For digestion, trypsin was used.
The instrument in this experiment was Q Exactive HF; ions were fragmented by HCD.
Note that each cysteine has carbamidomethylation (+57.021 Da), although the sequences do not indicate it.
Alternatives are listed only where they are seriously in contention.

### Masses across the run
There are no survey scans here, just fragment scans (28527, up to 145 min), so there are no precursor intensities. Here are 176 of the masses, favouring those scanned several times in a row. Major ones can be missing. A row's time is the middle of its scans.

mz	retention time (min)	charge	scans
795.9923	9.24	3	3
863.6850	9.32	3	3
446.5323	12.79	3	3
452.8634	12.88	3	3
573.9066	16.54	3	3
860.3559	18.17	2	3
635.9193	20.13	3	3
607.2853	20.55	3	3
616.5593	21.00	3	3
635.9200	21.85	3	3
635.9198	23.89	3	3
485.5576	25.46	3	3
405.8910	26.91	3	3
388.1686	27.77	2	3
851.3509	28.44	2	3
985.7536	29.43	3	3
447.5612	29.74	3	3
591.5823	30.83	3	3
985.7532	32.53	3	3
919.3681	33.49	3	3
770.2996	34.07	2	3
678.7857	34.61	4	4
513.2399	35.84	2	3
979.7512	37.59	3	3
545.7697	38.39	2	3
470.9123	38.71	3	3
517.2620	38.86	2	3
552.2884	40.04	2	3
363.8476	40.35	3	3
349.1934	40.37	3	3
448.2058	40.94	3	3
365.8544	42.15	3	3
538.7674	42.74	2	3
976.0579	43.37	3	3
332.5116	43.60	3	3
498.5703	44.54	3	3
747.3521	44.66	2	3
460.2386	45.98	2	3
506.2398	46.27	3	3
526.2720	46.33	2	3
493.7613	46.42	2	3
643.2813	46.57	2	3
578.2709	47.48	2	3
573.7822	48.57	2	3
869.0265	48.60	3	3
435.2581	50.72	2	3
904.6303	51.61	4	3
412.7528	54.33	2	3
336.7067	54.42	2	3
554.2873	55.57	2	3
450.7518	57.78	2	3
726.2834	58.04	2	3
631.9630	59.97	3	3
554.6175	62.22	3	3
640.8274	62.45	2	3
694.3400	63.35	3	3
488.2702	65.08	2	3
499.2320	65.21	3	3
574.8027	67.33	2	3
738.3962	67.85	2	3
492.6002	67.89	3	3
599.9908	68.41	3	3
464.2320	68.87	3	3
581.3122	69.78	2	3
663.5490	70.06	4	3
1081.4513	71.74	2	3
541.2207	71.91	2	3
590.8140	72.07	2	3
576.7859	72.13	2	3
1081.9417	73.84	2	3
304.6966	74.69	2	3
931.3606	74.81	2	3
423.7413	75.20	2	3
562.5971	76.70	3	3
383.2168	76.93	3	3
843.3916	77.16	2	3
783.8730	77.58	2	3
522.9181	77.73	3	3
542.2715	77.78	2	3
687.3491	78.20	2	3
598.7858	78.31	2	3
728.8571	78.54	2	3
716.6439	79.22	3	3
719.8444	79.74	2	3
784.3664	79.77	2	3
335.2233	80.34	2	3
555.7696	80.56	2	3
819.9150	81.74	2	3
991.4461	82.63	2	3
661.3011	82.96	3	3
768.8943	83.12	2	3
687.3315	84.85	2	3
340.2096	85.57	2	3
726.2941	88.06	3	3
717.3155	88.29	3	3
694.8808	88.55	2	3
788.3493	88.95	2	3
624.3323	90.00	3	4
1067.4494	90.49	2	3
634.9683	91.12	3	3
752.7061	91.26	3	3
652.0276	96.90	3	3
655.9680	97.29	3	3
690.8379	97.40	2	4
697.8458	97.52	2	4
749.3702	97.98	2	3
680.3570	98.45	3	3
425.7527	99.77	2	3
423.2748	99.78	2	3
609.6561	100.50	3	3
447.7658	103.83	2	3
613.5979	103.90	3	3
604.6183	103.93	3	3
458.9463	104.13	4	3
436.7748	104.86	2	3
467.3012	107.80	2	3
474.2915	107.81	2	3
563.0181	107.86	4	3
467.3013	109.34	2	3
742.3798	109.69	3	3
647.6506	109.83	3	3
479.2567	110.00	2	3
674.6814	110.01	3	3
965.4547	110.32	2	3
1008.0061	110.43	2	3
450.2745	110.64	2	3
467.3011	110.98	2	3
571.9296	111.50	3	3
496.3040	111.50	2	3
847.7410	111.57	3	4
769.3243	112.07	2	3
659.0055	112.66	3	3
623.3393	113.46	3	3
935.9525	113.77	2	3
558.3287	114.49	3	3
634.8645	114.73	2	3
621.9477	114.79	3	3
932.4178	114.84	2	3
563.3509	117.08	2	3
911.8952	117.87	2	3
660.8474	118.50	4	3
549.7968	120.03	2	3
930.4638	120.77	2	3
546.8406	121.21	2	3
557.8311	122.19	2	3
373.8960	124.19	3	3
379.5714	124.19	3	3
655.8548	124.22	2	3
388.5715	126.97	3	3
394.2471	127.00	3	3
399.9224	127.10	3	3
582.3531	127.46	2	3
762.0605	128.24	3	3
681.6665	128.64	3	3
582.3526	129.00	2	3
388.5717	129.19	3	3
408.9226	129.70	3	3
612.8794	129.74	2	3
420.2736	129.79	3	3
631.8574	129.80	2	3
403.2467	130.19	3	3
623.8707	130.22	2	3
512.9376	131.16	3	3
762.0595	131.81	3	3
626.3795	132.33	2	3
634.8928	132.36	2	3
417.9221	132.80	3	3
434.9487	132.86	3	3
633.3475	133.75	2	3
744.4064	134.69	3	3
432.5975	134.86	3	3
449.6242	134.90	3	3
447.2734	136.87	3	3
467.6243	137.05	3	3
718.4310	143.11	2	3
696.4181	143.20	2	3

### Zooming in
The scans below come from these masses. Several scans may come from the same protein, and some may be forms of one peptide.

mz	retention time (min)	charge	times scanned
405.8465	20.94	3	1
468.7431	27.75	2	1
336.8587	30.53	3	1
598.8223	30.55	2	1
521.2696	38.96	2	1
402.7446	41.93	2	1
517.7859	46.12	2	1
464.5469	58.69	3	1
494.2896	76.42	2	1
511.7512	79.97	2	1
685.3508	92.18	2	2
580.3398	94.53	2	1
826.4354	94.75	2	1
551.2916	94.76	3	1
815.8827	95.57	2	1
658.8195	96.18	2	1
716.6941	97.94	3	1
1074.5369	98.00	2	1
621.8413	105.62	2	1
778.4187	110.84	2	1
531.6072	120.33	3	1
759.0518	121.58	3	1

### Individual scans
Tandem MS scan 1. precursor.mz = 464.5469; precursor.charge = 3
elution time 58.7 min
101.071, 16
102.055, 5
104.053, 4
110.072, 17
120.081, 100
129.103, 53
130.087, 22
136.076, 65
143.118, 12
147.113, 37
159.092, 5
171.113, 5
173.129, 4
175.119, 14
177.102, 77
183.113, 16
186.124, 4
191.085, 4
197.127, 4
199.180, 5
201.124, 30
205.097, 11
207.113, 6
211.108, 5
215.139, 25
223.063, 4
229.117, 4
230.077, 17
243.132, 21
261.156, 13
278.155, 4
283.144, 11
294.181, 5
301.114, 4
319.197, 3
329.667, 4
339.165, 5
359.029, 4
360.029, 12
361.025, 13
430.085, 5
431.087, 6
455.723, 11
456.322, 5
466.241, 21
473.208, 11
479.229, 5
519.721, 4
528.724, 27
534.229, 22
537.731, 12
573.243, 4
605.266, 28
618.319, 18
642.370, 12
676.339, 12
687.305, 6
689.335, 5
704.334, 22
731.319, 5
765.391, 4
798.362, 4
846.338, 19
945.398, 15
Sequence: GFIEVDDHCATK [99%]
Fragment ions: Imm-F (120.081) | a2+ (177.102) | y1-H2O+ (129.103) | y1+ (147.113) | y9-H2O++ (528.724) | y1-NH3+ (130.087) | y7+ (846.338) | Imm-H (110.072) | y8+ (945.398) | y9++ (537.731) | y8++ (473.208) | b2+ (205.097) | Imm-E (102.055) | y6+ (731.319) | y4+ (479.229) | y3+ (319.197)

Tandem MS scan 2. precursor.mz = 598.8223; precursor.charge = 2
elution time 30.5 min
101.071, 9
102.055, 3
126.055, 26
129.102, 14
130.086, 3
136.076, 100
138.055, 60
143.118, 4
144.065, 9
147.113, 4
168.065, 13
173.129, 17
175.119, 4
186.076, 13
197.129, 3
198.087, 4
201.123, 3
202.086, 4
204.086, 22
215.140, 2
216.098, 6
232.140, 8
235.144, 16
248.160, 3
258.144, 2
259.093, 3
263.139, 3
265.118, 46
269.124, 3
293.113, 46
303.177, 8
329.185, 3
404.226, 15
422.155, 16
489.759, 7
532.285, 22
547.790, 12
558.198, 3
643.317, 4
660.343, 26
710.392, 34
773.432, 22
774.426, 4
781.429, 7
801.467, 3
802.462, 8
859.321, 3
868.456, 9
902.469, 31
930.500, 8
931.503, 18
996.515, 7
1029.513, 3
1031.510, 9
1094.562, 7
Sequence: TVQSAPNAPVGR [70%]; another sequence or form [30%]
Fragment ions: y7+ (710.392) | a2+ (173.129) | y9+ (868.456) | Imm-Q (101.071) | y2+ (232.140) | y10-H2O++ (489.759) | y8+ (781.429) | y10+ (996.515) | y1+ (175.119) | b2+ (201.123) | b3+ (329.185)

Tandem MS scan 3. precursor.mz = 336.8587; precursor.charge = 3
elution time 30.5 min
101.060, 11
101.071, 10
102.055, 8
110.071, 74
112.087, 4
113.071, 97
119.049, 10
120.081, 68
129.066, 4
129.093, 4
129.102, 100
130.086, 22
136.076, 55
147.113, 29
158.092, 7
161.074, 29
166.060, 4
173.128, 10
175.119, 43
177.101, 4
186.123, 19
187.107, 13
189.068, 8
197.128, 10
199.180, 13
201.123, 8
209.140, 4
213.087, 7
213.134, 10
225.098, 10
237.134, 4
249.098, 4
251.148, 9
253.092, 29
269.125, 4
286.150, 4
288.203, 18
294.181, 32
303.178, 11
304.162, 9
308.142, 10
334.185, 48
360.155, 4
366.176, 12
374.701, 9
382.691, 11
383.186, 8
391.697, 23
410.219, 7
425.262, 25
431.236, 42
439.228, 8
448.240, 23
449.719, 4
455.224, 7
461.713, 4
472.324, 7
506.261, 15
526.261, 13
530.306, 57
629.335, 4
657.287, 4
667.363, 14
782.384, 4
Sequence: LLDHVQQR [99%]
Fragment ions: Imm-H (110.071) | y4+ (530.306) | y5++ (334.185) | y1+ (175.119) | y3+ (431.236) | y7++ (448.240) | y6++ (391.697) | y5+ (667.363) | a2+ (199.180) | internal LDH (366.176) | y2+ (303.178) | y6-H2O++ (382.691) | Imm-Q (101.071) | y6-NH3++ (383.186) | y1-NH3+ (158.092) | y2-NH3+ (286.150) | y6+ (782.384) | Imm-R-NH3 (112.087)

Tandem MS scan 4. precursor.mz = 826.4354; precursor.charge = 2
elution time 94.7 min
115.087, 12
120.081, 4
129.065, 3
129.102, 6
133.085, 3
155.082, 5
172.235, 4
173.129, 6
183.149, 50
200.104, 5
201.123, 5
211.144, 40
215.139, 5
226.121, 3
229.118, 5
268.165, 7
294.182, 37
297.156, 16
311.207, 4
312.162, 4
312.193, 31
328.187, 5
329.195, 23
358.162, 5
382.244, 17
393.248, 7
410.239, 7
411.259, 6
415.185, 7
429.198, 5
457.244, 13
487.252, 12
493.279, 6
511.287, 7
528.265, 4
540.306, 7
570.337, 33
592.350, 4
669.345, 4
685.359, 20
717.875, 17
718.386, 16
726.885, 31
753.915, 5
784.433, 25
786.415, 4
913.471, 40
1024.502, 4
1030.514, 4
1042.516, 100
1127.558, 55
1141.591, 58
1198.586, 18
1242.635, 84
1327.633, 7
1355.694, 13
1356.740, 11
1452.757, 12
Sequence: AGAPLTVEEVDLQGPR [99%]
Fragment ions: y9+ (1042.516) | y11+ (1242.635) | y10+ (1141.591) | internal PL-CO (183.149) | y8+ (913.471) | internal PL (211.144) | internal PLT-H2O (294.182) | y5+ (570.337) | internal PLT (312.193) | y13++ (726.885) | y7+ (784.433) | y3+ (329.195) | y6+ (685.359) | a5+ (382.244) | y13-H2O++ (717.875) | b4+ (297.156) | y13-NH3++ (718.386) | y4+ (457.244) | y12+ (1355.694) | y13+ (1452.757) | b6+ (511.287) | internal PLTVE (540.306) | b5+ (410.239) | b6-H2O+ (493.279) | internal PLTV (411.259) | internal TV-CO (173.129) | internal LT (215.139) | internal TV (201.123) | internal VDL (328.187) | internal GP (155.082) | b3+ (200.104) | internal VE (229.118) | internal VEE (358.162) | y9-H2O+ (1024.502) | y12-H2O++ (669.345) | b7-H2O+ (592.350) | y3-NH3+ (312.162) | internal GAP (226.121) | b2+ (129.065)

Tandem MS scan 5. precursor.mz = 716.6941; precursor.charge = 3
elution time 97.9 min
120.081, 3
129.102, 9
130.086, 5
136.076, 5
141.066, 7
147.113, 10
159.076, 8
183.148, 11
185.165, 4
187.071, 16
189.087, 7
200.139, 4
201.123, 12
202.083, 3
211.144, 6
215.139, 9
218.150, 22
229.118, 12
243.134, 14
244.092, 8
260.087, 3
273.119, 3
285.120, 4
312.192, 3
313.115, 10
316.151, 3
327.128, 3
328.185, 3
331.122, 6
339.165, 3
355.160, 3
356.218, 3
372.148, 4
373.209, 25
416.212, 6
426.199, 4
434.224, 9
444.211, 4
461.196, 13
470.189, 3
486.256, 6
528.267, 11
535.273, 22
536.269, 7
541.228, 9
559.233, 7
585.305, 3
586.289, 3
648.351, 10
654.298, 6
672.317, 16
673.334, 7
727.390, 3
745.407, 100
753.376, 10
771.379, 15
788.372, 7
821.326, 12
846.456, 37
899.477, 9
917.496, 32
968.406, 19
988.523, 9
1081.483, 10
Sequence: ADGSLDLVSTSNAATPLTTDAK [99%]
Fragment ions: y7+ (745.407) | y8+ (846.456) | y9+ (917.496) | y7++ (373.209) | y5+ (535.273) | y2+ (218.150) | b2+ (187.071) | b7+ (672.317) | b8+ (771.379) | internal LD (229.118) | y2-NH3+ (201.123) | internal PLTTD (528.267) | internal PL-CO (183.148) | y1+ (147.113) | y6+ (648.351) | b8-H2O+ (753.376) | b4-H2O+ (313.115) | y4+ (434.224) | y1-H2O+ (129.102) | internal LT (215.139) | b6-H2O+ (541.228) | y10+ (988.523) | y9-H2O+ (899.477) | a2+ (159.076) | b3+ (244.092) | internal ST (189.087) | b6+ (559.233) | internal PL (211.144) | y10-NH3++ (486.256) | y4-H2O+ (416.212) | b4+ (331.122) | y1-NH3+ (130.086) | b5-H2O+ (426.199) | b5+ (444.211) | y2-H2O+ (200.139) | y3-NH3+ (316.151) | internal TPL (312.192) | internal SN (202.083) | internal DLV (328.185) | internal DGS (260.087) | y7-H2O+ (727.390) | internal SNA (273.119)

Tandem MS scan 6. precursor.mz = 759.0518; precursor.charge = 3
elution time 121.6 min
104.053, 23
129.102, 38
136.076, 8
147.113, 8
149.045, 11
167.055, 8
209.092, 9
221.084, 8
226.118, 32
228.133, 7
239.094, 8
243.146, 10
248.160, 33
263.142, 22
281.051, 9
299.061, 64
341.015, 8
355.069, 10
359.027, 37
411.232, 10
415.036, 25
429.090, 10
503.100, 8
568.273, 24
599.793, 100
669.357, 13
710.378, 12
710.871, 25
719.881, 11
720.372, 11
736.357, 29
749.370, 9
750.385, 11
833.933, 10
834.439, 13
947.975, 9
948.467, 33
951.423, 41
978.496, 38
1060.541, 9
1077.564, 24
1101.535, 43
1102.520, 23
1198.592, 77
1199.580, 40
Sequence: NKPAPQNLDVPPYMFLSDTK [90%]
Fragment ions: y10++ (599.793) | y10+ (1198.592) | y9+ (1101.535) | y1-H2O+ (129.102) | b9+ (978.496) | y2+ (248.160) | b17-NH3++ (948.467) | b2-NH3+ (226.118) | b10+ (1077.564) | internal PQNLD (568.273) | Imm-M (104.053) | y6+ (710.378) | b7+ (750.385) | b2+ (243.146) | b4+ (411.232) | b10-NH3+ (1060.541) | internal PPYMFL (749.370) | b17-H2O++ (947.975) | y1+ (147.113) | Imm-Y (136.076) | internal NL (228.133)

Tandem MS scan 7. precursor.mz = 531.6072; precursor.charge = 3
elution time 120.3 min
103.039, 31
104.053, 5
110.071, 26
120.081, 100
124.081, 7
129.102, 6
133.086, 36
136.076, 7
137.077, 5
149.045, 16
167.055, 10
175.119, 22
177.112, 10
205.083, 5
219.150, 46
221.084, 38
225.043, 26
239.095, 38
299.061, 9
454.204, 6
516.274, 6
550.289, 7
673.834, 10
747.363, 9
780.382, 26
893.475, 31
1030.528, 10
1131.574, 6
Sequence: VFNTTHLTELFDR [99%]
Fragment ions: Imm-F (120.081) | a2+ (219.150) | y7+ (893.475) | Imm-H (110.071) | y6+ (780.382) | y1+ (175.119) | y8+ (1030.528) | y11++ (673.834) | y12++ (747.363) | y4+ (550.289) | y9+ (1131.574) | internal NTTH (454.204)

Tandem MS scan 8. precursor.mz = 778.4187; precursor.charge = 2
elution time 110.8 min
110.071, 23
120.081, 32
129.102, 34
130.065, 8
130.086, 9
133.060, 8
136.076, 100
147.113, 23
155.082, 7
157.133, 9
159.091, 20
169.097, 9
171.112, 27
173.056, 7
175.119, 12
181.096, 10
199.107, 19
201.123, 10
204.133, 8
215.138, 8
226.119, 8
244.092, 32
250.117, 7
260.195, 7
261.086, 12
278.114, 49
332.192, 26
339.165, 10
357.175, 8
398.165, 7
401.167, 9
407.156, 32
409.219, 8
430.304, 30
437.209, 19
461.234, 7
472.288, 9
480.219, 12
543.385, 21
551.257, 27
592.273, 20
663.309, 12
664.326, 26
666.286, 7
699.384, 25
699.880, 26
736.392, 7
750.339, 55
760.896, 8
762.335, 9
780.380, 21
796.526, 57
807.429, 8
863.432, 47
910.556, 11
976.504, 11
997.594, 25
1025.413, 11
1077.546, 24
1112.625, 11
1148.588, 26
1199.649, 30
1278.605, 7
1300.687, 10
Sequence: TGPTSDSNPGVLGLLK [99%]
Fragment ions: y8+ (796.526) | y1-H2O+ (129.102) | y4+ (430.304) | y12+ (1199.649) | y14++ isotope (699.880) | y10+ (997.594) | y14++ (699.384) | y1+ (147.113) | y5+ (543.385) | y11+ (1112.625) | y9+ (910.556) | y13+ (1300.687) | b4-H2O+ (339.165) | internal PTSD (401.167) | y1-NH3+ (130.086) | b4+ (357.175) | b14-H2O+ (1278.605) | y2+ (260.195)
Likely interfering peptide: YNEATLLSAMEGAGK (2+), giving y2+ (204.133) | b2+ (278.114) | y4+ (332.192) | b3+ (407.156) | y5+ (461.234) | y6+ (592.273) | y7+ (663.309) | y8+ (750.339) | y10+ (976.504) | y12+ (1148.588)

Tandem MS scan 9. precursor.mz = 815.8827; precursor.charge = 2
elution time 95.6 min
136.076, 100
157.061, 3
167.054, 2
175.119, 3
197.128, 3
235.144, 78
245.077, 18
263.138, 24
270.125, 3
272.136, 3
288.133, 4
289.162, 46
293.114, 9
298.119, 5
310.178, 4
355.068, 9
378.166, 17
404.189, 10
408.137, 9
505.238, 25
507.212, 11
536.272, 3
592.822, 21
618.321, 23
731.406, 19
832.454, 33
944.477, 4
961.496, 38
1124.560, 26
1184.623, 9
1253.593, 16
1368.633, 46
Sequence: YVDEYETLLTDNR [99%]
Fragment ions: Imm-Y (136.076) | a2+ (235.144) | y11+ (1368.633) | y2+ (289.162) | y8+ (961.496) | y7+ (832.454) | y9+ (1124.560) | y4+ (505.238) | b2+ (263.138) | y5+ (618.321) | y6+ (731.406) | internal DE (245.077) | b3+ (378.166) | y10+ (1253.593) | b4+ (507.212) | y3+ (404.189) | internal EY (293.114) | y8-NH3+ (944.477) | y2-NH3+ (272.136) | y1+ (175.119)

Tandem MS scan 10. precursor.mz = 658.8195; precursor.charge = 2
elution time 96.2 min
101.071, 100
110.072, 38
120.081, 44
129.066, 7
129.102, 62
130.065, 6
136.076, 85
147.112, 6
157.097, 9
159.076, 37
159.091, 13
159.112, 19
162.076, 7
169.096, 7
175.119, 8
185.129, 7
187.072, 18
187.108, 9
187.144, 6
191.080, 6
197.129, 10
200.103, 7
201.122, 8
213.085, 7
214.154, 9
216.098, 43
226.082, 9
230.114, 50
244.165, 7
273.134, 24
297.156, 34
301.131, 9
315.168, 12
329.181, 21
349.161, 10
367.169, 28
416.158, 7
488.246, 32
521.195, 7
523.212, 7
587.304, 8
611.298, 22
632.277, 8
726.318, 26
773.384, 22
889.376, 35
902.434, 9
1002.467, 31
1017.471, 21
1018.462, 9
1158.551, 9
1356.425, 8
Sequence: VSQLYDMIHPN [99%]
Fragment ions: Imm-Q (101.071) | Imm-Y (136.076) | y2+ (230.114) | Imm-H (110.072) | y7+ (889.376) | b3-H2O+ (297.156) | y8+ (1002.467) | y3+ (367.169) | y6+ (726.318) | y5+ (611.298) | internal SQL (329.181) | a2+ (159.112) | b3+ (315.168) | y3-H2O+ (349.161) | b2+ (187.108) | b2-H2O+ (169.096) | y2-NH3+ (213.085)

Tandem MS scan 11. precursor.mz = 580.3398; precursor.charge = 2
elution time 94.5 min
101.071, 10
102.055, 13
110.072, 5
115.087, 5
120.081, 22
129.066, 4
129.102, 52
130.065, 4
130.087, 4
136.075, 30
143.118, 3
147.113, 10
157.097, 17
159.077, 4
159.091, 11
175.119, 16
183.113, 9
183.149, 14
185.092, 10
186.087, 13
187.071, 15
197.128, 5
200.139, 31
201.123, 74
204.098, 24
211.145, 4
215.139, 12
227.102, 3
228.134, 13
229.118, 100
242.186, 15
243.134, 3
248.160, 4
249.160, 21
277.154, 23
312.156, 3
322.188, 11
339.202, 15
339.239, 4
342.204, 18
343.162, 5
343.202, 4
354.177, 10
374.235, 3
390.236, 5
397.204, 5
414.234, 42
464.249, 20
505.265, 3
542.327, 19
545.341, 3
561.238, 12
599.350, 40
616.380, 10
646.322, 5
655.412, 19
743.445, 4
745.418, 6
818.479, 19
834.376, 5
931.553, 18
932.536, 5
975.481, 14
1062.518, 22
Sequence: VEIYLKPIQG [99%]
Fragment ions: b2+ (229.118) | a2+ (201.123) | y4+ (414.234) | Imm-Y (136.075) | y2+ (204.098) | internal IY (277.154) | internal IY-CO (249.160) | y5+ (542.327) | y7+ (818.479) | y6+ (655.412) | b3+ (342.204) | y8+ (931.553) | internal LK (242.186) | internal PIQ (339.202) | y2-NH3+ (187.071) | internal PI-CO (183.149) | y2-H2O+ (186.087) | Imm-E (102.055) | internal EI-CO (215.139) | Imm-Q (101.071) | y4-NH3+ (397.204) | internal IYL (390.236) | internal LKP (339.239) | internal PI (211.145) | b4+ (505.265) | internal EI (243.134)

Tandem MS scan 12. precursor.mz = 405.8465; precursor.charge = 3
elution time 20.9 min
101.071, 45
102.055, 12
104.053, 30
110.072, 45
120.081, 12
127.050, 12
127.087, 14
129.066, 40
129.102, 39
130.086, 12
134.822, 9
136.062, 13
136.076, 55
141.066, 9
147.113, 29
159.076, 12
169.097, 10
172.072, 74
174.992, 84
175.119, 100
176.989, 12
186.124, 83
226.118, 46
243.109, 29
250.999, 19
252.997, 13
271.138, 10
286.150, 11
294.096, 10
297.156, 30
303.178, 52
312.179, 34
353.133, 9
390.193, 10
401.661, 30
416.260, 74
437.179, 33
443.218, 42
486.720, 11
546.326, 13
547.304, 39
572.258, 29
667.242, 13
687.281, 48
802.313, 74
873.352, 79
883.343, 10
Sequence: AGNVADDEMHR via the M+1 peak [99%]
Fragment ions: y1+ (175.119) | y7+ (873.352) | y6+ (802.313) | internal GN (172.072) | y5+ (687.281) | Imm-H (110.072) | a2+ (101.071) | y3+ (443.218) | b2+ (129.066) | y2+ (312.179) | y7++ (437.179) | Imm-M (104.053) | y6++ (401.661) | y4+ (572.258) | b3+ (243.109) | Imm-E (102.055) | internal GNV (271.138)

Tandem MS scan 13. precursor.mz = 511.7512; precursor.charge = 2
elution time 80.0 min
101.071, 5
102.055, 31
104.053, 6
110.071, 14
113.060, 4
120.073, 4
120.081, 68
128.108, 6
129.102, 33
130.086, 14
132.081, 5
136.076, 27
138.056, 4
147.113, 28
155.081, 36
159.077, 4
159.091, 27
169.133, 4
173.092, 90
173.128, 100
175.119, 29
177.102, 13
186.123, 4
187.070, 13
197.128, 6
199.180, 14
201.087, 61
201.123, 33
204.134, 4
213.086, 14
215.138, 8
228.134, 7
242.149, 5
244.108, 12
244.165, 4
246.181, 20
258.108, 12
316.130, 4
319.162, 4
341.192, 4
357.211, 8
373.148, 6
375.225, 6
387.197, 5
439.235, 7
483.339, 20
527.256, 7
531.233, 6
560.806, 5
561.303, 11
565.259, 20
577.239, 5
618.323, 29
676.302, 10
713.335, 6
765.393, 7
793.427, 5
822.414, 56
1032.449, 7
Sequence: AEGFGWEVK [99%]
Fragment ions: a2+ (173.092) | Imm-F (120.081) | b2+ (201.087) | y7+ (822.414) | y1-H2O+ (129.102) | Imm-E (102.055) | y5+ (618.323) | y1+ (147.113) | Imm-W (159.091) | y2+ (246.181) | y1-NH3+ (130.086) | internal EG (187.070) | b3+ (258.108) | internal GW (244.108) | y4+ (561.303) | y3-H2O+ (357.211) | y6+ (765.393) | internal GWE (373.148) | y3+ (375.225) | internal EG-CO (159.077) | internal WE (316.130)

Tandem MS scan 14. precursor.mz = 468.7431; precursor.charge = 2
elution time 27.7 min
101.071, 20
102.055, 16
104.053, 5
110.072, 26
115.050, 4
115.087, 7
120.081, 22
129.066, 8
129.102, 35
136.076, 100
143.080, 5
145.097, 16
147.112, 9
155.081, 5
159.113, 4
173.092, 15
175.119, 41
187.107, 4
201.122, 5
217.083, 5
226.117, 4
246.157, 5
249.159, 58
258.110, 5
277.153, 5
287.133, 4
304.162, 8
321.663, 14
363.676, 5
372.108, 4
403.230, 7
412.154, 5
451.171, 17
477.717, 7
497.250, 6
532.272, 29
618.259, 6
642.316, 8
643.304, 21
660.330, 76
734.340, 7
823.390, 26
Sequence: LYQEVER [99%]
Fragment ions: Imm-Y (136.076) | y5+ (660.330) | a2+ (249.159) | y1+ (175.119) | y4+ (532.272) | y6+ (823.390) | y5-NH3+ (643.304) | Imm-Q (101.071) | Imm-E (102.055) | y5-H2O++ (321.663) | y5-H2O+ (642.316) | y2+ (304.162) | y3+ (403.230) | b2+ (277.153) | internal QE (258.110) | y2-NH3+ (287.133)

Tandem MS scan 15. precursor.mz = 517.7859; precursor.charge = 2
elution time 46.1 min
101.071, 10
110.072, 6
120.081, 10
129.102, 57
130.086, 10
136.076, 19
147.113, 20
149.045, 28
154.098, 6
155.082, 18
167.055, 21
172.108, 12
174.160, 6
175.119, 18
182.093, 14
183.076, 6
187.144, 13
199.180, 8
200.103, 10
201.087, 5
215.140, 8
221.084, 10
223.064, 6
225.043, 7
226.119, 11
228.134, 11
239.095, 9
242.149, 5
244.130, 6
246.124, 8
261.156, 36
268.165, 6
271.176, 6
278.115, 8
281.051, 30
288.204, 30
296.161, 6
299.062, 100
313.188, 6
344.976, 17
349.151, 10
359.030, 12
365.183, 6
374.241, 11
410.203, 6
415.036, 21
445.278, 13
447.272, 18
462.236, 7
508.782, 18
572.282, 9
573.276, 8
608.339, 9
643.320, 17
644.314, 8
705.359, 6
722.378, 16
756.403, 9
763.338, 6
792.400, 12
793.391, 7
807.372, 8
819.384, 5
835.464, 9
Sequence: QAINYAINK [99%]
Fragment ions: y1-H2O+ (129.102) | y2+ (261.156) | y1+ (147.113) | Imm-Y (136.076) | prec-H2O++ (508.782) | b6-H2O+ (643.320) | y6+ (722.378) | b2-H2O+ (182.093) | y4+ (445.278) | a2+ (172.108) | y3+ (374.241) | b2+ (200.103) | y1-NH3+ (130.086) | a1+ (101.071) | internal NYA (349.151) | y7+ (835.464) | b7-H2O+ (756.403) | y5+ (608.339) | b5-H2O+ (572.282) | internal AINY (462.236) | y2-NH3+ (244.130) | b2-NH3+ (183.076) | b3+ (313.188) | b4-NH3+ (410.203) | b3-NH3+ (296.161) | y6-NH3+ (705.359)

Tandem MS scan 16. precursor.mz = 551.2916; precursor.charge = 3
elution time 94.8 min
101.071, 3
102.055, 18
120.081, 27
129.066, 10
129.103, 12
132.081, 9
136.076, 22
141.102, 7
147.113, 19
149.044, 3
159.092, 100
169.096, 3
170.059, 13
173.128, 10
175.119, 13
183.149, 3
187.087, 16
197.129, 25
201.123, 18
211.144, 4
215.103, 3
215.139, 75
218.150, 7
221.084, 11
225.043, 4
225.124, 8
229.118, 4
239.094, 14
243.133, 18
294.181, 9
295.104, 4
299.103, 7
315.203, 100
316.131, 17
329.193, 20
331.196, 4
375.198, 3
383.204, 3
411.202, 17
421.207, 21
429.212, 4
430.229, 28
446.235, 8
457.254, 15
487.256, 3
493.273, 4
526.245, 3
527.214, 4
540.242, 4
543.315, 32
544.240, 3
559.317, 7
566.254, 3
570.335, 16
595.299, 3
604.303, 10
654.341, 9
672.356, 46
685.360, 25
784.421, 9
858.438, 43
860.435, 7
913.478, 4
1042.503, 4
Same neutral mass as scan 4, at another charge and at about the same time. Shared peaks include that scan's b2+, y3+, y4+, y5+, y6+, y7+, y8+ and y9+.
Sequence: AGAPLTVEEVDLQGPR [90%]
Fragment ions: y6+ (685.360) | y3+ (329.193) | Imm-E (102.055) | y5+ (570.335) | y4+ (457.254) | y1+ (175.119) | b2+ (129.066) | y7+ (784.421) | y8+ (913.478) | y9+ (1042.503) | b6-H2O+ (493.273) | a2+ (101.071)

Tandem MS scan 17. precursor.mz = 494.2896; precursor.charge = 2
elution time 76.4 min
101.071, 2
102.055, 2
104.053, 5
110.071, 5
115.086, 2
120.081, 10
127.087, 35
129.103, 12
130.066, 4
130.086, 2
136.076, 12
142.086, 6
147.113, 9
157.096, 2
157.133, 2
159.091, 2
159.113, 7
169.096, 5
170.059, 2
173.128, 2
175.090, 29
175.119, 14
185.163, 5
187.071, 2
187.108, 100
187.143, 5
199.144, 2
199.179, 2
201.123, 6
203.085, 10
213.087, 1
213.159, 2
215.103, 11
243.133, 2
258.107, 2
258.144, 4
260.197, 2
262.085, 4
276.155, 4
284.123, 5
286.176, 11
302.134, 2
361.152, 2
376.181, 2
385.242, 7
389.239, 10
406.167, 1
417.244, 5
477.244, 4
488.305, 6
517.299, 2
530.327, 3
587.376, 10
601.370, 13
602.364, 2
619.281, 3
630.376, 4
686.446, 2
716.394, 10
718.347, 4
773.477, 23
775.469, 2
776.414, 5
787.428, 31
Sequence: DVSVVVLEK [99%]
Fragment ions: a2+ (187.108) | y7+ (773.477) | y1-H2O+ (129.103) | b2+ (215.103) | internal VSV (286.176) | y5+ (587.376) | y3+ (389.239) | y1+ (147.113) | internal VSVV (385.242) | y4+ (488.305) | b3-H2O+ (284.123) | y2+ (276.155) | y2-H2O+ (258.144) | b3+ (302.134) | y1-NH3+ (130.086) | Imm-E (102.055) | y6+ (686.446)
Likely interfering peptide: AMADALLER (2+), giving y1+ (175.119) | b2+ (203.085) | y3+ (417.244) | y4+ (530.327) | y5+ (601.370) | y6+ (716.394) | y7+ (787.428)

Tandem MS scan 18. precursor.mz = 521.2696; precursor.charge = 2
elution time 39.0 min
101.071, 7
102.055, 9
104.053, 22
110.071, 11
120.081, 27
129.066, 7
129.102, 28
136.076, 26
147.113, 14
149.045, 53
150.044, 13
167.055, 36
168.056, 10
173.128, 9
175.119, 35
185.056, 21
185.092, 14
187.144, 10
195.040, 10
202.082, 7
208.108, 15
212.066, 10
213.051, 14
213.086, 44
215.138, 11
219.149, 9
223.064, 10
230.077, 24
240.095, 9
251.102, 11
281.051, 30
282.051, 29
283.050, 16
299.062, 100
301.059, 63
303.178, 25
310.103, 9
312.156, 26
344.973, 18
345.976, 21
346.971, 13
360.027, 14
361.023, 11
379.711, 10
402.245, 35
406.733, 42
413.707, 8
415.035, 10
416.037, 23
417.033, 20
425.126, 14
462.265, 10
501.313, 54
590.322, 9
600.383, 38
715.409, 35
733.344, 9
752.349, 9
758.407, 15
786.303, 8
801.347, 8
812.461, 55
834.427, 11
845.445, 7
Sequence: DNPDVVVGAR [99%]
Fragment ions: y8+ (812.461) | y5+ (501.313) | y8++ (406.733) | y6+ (600.383) | y1+ (175.119) | y7+ (715.409) | y4+ (402.245) | internal PDV (312.156) | y3+ (303.178) | b2+ (230.077) | b4-NH3+ (425.126) | b2-NH3+ (213.051) | b2-H2O+ (212.066) | b3-NH3+ (310.103) | a2+ (202.082)

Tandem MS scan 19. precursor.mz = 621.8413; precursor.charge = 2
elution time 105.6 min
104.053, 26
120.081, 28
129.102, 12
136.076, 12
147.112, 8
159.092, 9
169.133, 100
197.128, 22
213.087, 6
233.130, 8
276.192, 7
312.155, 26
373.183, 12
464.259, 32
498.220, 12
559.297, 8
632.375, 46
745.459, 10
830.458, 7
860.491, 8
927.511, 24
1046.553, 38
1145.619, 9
Sequence: PVDADIPFQLK [99%]
Fragment ions: a2+ (169.133) | y5+ (632.375) | y9+ (1046.553) | Imm-F (120.081) | b3+ (312.155) | b2+ (197.128) | y1-H2O+ (129.102) | b5+ (498.220) | y6+ (745.459) | y10+ (1145.619) | y1+ (147.112) | y7+ (860.491)

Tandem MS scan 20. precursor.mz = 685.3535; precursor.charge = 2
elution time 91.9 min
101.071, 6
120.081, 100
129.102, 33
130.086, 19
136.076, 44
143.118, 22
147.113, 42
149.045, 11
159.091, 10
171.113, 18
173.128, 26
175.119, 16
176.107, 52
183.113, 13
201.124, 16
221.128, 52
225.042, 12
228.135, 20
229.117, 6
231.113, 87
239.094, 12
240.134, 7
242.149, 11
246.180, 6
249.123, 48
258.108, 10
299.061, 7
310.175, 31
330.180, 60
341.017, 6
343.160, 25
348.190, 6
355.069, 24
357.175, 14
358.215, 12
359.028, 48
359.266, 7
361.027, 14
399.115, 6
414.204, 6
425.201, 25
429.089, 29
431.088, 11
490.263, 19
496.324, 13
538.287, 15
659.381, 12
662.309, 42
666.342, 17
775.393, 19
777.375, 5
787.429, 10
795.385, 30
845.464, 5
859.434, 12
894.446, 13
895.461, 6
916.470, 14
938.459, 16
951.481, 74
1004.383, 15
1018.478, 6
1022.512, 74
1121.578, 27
Sequence: FTVAGVEQIDYK [99%]
Fragment ions: Imm-F (120.081) | b2-H2O+ (231.113) | y9+ (1022.512) | y8+ (951.481) | b3-H2O+ (330.180) | a2+ (221.128) | b2+ (249.123) | Imm-Y (136.076) | y1+ (147.113) | y1-H2O+ (129.102) | y2+ (310.175) | y6+ (795.385) | y10+ (1121.578) | internal TV-CO (173.128) | y3+ (425.201) | internal VA-CO (143.118) | internal VAG (228.135) | y1-NH3+ (130.086) | internal VA (171.113) | y5+ (666.342) | internal TV (201.124) | y4+ (538.287) | internal VEQ (357.175) | y7+ (894.446) | internal TV-H2O (183.113) | internal QI (242.149) | internal EQ (258.108) | Imm-Q (101.071) | internal VE (229.117) | b3+ (348.190) | y6-H2O+ (777.375)

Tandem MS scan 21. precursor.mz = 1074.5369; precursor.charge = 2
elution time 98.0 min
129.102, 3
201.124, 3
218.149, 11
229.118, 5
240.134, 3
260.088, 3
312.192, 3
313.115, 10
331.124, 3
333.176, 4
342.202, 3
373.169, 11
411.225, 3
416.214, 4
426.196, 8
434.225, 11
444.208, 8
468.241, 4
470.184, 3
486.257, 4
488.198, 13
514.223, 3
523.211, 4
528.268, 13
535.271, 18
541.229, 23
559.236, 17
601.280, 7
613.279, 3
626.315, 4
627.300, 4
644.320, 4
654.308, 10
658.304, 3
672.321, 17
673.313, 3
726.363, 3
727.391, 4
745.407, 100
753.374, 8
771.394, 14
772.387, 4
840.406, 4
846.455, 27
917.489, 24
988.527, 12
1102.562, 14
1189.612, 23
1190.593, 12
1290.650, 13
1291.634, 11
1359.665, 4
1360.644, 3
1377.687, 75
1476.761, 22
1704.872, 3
The same neutral mass as scan 5, at another charge and at about the same time. The peaks in common include scan 5's b8+, y2+, y4+, y5+, y7+, y8+, y9+ and y10+.
Sequence: ADGSLDLVSTSNAATPLTTDAK [99%]
Fragment ions: y7+ (745.407) | y14+ (1377.687) | y8+ (846.455) | y9+ (917.489) | b6-H2O+ (541.229) | y12+ (1189.612) | y15+ (1476.761) | y5+ (535.271) | b7+ (672.321) | b6+ (559.236) | b8+ (771.394) | y11+ (1102.562) | internal PLTTD (528.268) | y13+ (1290.650) | y10+ (988.527) | y4+ (434.225) | y2+ (218.149) | internal DGSL (373.169) | b7-H2O+ (654.308) | b4-H2O+ (313.115) | b5+ (444.208) | b8-H2O+ (753.374) | b5-H2O+ (426.196) | internal LD (229.118) | y3+ (333.176) | a7+ (644.320) | y4-H2O+ (416.214) | b9-H2O+ (840.406) | y7-H2O+ (727.391) | y14-H2O+ (1359.665) | internal DGS (260.088) | y14-NH3+ (1360.644) | y17+ (1704.872) | y2-NH3+ (201.124) | internal TPL (312.192) | b4+ (331.124) | internal LDL (342.202) | y1-H2O+ (129.102)

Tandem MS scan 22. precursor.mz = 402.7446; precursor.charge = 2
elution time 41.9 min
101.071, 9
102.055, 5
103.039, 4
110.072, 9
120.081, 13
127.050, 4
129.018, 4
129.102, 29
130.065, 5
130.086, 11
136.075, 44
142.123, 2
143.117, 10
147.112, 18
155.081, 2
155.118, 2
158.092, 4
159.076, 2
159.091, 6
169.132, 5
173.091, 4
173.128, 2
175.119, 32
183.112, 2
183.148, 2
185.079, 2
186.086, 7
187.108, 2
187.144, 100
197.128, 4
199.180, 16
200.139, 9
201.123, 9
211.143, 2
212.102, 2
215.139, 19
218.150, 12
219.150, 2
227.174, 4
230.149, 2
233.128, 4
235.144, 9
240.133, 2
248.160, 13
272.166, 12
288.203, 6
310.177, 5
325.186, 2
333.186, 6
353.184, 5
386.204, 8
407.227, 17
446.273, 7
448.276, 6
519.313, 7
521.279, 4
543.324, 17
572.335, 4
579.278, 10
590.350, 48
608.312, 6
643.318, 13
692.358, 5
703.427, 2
Sequence: TLAASLTK [99%]
Fragment ions: a2+ (187.144) | y6+ (590.350) | y1-H2O+ (129.102) | b2+ (215.139) | y1+ (147.112) | y2+ (248.160) | y1-NH3+ (130.086) | y5+ (519.313) | y4+ (448.276) | y6-H2O+ (572.335) | b2-H2O+ (197.128) | y7+ (703.427) | y2-H2O+ (230.149)

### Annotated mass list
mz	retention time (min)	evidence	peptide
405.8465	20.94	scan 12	AGNVADDEMHR via the M+1 peak
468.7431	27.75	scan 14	LYQEVER
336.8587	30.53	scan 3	LLDHVQQR
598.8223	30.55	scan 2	TVQSAPNAPVGR (uncertain)
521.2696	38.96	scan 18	DNPDVVVGAR
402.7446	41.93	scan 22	TLAASLTK
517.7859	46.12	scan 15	QAINYAINK
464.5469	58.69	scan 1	GFIEVDDHCATK
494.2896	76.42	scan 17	DVSVVVLEK
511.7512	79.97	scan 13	AEGFGWEVK
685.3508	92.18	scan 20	FTVAGVEQIDYK
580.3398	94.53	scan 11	VEIYLKPIQG
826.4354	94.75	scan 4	AGAPLTVEEVDLQGPR
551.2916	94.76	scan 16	AGAPLTVEEVDLQGPR
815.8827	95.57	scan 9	YVDEYETLLTDNR
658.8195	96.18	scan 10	VSQLYDMIHPN
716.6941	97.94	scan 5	ADGSLDLVSTSNAATPLTTDAK
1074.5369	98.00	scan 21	ADGSLDLVSTSNAATPLTTDAK
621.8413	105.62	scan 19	PVDADIPFQLK
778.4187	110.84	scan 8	TGPTSDSNPGVLGLLK
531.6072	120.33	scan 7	VFNTTHLTELFDR
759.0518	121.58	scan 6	NKPAPQNLDVPPYMFLSDTK